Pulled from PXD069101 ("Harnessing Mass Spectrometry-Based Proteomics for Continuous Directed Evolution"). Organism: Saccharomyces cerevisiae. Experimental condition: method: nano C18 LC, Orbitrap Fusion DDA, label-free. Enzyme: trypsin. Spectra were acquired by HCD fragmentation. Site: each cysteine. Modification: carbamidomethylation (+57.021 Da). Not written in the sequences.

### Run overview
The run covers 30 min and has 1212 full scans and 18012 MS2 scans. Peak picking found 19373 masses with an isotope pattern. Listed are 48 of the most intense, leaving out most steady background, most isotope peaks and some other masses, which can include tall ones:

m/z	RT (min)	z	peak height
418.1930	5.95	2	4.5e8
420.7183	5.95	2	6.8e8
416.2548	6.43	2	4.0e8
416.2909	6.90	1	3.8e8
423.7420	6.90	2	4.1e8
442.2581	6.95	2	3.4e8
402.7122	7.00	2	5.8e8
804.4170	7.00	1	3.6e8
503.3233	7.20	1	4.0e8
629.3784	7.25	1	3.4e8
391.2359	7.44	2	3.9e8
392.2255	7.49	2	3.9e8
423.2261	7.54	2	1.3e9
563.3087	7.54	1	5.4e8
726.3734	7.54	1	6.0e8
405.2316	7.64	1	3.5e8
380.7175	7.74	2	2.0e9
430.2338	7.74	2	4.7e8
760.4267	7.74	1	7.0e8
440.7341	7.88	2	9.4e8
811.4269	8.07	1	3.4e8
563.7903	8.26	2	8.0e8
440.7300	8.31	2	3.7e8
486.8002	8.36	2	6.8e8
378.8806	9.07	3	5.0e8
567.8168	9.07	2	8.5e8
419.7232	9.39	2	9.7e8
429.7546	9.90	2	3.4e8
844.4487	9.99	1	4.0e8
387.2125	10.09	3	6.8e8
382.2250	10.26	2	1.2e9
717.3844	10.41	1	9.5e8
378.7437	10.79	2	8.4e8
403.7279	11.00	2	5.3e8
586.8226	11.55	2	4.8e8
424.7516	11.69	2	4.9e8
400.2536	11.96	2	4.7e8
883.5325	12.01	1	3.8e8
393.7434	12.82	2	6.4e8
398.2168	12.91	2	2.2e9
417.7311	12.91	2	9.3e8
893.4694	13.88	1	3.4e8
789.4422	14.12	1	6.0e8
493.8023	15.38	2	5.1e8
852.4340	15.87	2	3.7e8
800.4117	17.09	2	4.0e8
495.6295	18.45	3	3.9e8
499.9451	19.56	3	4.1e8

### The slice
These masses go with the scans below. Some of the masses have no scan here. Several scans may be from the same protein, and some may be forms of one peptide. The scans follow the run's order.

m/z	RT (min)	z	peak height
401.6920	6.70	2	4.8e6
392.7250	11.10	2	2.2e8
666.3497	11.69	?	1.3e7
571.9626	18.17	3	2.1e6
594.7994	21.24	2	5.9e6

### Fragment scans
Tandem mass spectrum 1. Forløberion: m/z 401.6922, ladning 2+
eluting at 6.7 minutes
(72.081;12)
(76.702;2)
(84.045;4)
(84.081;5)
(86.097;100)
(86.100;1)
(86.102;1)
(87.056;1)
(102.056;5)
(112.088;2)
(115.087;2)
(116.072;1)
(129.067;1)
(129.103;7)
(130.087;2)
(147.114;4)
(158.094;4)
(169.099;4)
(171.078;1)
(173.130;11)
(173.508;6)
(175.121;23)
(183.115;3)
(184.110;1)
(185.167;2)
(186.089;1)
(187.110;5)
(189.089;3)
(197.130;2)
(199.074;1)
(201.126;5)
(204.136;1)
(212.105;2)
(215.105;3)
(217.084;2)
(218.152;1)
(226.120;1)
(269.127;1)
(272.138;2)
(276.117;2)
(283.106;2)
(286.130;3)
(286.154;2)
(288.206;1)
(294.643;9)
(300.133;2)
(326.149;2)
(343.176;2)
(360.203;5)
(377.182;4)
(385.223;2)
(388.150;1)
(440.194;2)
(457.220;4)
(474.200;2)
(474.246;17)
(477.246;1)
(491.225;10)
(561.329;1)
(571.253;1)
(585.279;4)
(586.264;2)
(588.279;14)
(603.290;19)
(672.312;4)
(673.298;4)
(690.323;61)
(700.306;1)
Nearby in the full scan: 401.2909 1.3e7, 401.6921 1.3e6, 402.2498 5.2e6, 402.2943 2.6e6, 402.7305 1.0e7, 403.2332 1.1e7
Best hit: VDPNSDR
Estimated confidence: confident
Assigned peaks: {"175.121": "y(1)", "377.182": "y(3)", "491.225": "y(4)", "588.279": "y(5)", "294.643": "y(5) 2+", "215.105": "b(2)", "158.094": "y(1)-NH3", "272.138": "y(2)-H2O", "474.200": "y(4)-NH3", "571.253": "y(5)-NH3", "286.130": "y(5)-NH3 2+", "187.110": "a(2)", "72.081": "immonium V", "87.056": "immonium N", "112.088": "immonium R-NH3"}

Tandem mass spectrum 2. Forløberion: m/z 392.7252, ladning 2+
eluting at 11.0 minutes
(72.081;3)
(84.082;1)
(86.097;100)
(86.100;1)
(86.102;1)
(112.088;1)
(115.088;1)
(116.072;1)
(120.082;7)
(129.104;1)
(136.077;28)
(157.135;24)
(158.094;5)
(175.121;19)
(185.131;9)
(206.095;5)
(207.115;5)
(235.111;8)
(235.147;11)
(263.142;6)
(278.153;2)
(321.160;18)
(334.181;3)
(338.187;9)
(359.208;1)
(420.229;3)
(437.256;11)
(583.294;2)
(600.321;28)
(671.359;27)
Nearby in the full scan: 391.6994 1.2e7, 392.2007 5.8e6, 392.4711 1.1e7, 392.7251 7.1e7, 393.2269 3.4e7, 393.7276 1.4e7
Best hit: no reliable match

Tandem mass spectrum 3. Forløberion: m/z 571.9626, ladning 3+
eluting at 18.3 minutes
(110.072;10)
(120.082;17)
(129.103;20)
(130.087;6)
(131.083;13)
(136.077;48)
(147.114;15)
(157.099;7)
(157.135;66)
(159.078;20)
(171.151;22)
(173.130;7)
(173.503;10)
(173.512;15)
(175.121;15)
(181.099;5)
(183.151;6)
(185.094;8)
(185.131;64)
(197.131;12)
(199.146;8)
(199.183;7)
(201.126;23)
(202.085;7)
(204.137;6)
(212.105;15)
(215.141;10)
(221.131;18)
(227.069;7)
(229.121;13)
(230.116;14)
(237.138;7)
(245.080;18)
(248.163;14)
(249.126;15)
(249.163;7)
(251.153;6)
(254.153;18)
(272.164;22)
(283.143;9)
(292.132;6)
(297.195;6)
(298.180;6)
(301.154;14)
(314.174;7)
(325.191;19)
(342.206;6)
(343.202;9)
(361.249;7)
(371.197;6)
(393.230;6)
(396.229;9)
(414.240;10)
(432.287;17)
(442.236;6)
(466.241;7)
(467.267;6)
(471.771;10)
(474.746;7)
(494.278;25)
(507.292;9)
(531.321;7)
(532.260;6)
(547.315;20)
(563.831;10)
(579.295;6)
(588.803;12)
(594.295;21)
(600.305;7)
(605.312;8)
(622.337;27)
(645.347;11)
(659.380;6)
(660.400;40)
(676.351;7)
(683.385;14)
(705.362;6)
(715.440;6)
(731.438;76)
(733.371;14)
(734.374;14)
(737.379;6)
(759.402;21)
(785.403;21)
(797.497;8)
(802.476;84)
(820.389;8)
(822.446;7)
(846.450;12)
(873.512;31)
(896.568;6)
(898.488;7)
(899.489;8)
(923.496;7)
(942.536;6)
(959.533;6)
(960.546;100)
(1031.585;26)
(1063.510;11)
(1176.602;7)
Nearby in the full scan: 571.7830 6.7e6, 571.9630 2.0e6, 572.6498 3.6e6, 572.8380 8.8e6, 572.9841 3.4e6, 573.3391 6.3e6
Best hit: unknown

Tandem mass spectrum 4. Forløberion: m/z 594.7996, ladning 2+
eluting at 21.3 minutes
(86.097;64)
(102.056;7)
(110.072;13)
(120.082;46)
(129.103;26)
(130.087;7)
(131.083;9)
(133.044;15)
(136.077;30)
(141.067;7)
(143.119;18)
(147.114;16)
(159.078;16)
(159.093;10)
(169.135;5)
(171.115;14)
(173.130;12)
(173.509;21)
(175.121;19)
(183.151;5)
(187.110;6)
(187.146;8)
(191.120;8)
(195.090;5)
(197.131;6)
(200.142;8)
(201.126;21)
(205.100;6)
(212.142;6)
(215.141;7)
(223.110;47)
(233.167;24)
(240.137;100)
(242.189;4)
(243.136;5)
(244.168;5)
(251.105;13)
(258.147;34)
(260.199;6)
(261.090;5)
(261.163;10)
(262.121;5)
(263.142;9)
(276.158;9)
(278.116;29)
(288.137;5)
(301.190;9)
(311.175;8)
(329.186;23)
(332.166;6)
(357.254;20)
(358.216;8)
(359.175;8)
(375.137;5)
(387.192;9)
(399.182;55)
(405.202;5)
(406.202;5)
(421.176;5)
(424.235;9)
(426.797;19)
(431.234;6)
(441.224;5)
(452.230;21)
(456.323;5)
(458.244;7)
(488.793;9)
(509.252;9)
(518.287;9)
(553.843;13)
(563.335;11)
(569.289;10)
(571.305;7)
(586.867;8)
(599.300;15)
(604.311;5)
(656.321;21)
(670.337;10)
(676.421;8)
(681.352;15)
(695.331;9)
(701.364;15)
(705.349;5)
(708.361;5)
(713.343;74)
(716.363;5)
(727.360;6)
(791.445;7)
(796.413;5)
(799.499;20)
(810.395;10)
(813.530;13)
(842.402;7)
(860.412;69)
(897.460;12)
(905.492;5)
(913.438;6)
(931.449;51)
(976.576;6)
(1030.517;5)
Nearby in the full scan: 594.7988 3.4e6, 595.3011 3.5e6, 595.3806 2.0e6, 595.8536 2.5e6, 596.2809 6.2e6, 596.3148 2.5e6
Best hit: GTVAFGSGLHGW
Estimated confidence: confident
Assigned peaks: {"205.100": "y(1)", "262.121": "y(2)", "399.182": "y(3)", "569.289": "y(5)", "656.321": "y(6)", "713.343": "y(7)", "860.412": "y(8)", "931.449": "y(9)", "1030.517": "y(10)", "159.078": "b(2)", "258.147": "b(3)", "329.186": "b(4)", "695.331": "y(7)-H2O", "842.402": "y(8)-H2O", "913.438": "y(9)-H2O", "141.067": "b(2)-H2O", "240.137": "b(3)-H2O", "311.175": "b(4)-H2O", "458.244": "b(5)-H2O", "131.083": "a(2)", "301.190": "a(4)", "143.119": "int(VA-CO)", "171.115": "int(VA)", "173.130": "int(TV-CO)", "195.090": "int(HG)", "201.126": "int(TV)", "86.097": "immonium L/I", "110.072": "immonium H", "120.082": "immonium F", "159.093": "immonium W"}

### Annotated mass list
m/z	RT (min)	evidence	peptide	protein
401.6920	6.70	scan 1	VDPNSDR	ACO2
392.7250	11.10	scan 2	not assigned	-
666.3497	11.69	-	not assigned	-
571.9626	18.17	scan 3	not assigned	-
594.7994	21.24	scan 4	GTVAFGSGLHGW	EFT1